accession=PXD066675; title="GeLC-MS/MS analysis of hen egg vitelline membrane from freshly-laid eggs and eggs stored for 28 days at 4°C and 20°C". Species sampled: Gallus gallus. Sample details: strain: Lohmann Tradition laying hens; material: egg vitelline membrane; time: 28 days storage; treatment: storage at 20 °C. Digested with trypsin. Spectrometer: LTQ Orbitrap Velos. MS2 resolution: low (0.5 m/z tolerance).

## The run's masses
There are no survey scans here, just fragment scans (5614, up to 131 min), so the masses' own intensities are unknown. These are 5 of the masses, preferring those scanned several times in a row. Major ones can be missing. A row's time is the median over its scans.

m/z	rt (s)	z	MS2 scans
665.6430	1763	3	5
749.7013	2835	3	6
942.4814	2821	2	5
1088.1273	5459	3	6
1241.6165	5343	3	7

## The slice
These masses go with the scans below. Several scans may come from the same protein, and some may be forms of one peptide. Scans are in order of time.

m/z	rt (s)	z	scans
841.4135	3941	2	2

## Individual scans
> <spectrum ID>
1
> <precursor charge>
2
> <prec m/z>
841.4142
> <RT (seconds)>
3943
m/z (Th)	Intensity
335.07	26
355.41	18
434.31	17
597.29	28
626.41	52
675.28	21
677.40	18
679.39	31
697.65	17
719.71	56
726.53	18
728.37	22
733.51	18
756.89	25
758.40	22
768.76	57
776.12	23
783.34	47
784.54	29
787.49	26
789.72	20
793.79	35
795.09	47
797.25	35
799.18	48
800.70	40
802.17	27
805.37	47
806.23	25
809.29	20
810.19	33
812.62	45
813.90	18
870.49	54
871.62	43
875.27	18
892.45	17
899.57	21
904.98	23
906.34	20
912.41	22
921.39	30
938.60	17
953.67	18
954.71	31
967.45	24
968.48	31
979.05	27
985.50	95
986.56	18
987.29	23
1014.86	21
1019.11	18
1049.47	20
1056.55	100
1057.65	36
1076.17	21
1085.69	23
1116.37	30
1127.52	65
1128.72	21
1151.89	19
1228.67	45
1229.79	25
Fragment ions: 335.07 y(2)+; 434.31 y(3)+; 597.29 y(4)+; 726.53 y(5)+; 783.34 y(6)+; 870.49 y(7)+; 985.50 y(8)+; 1056.55 y(9)+; 1127.52 y(10)+; 1228.67 y(11)+; 728.37 y(13)++; 355.41 b(3)+; 626.41 b(6)+; 697.65 b(7)+; 812.62 b(8)+; 899.57 b(9)+; 1085.69 b(11)+; 967.45 y(8)-H2O+; 938.60 b(10)-H2O+; 784.54 y(6)+ isotope; 986.56 y(8)+ isotope; 1057.65 y(9)+ isotope; 1229.79 y(11)+ isotope
Putative peptide: LLQVTAADSGEYVC(cam)R, probability 99%
From: Basement membrane-specific heparan sulfate proteoglycan core protein (HSPG2, A0A8V0Z3S9)

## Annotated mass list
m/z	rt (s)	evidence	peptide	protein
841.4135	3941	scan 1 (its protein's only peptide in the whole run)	LLQVTAADSGEYVC(cam)R	HSPG2 (rests on one peptide)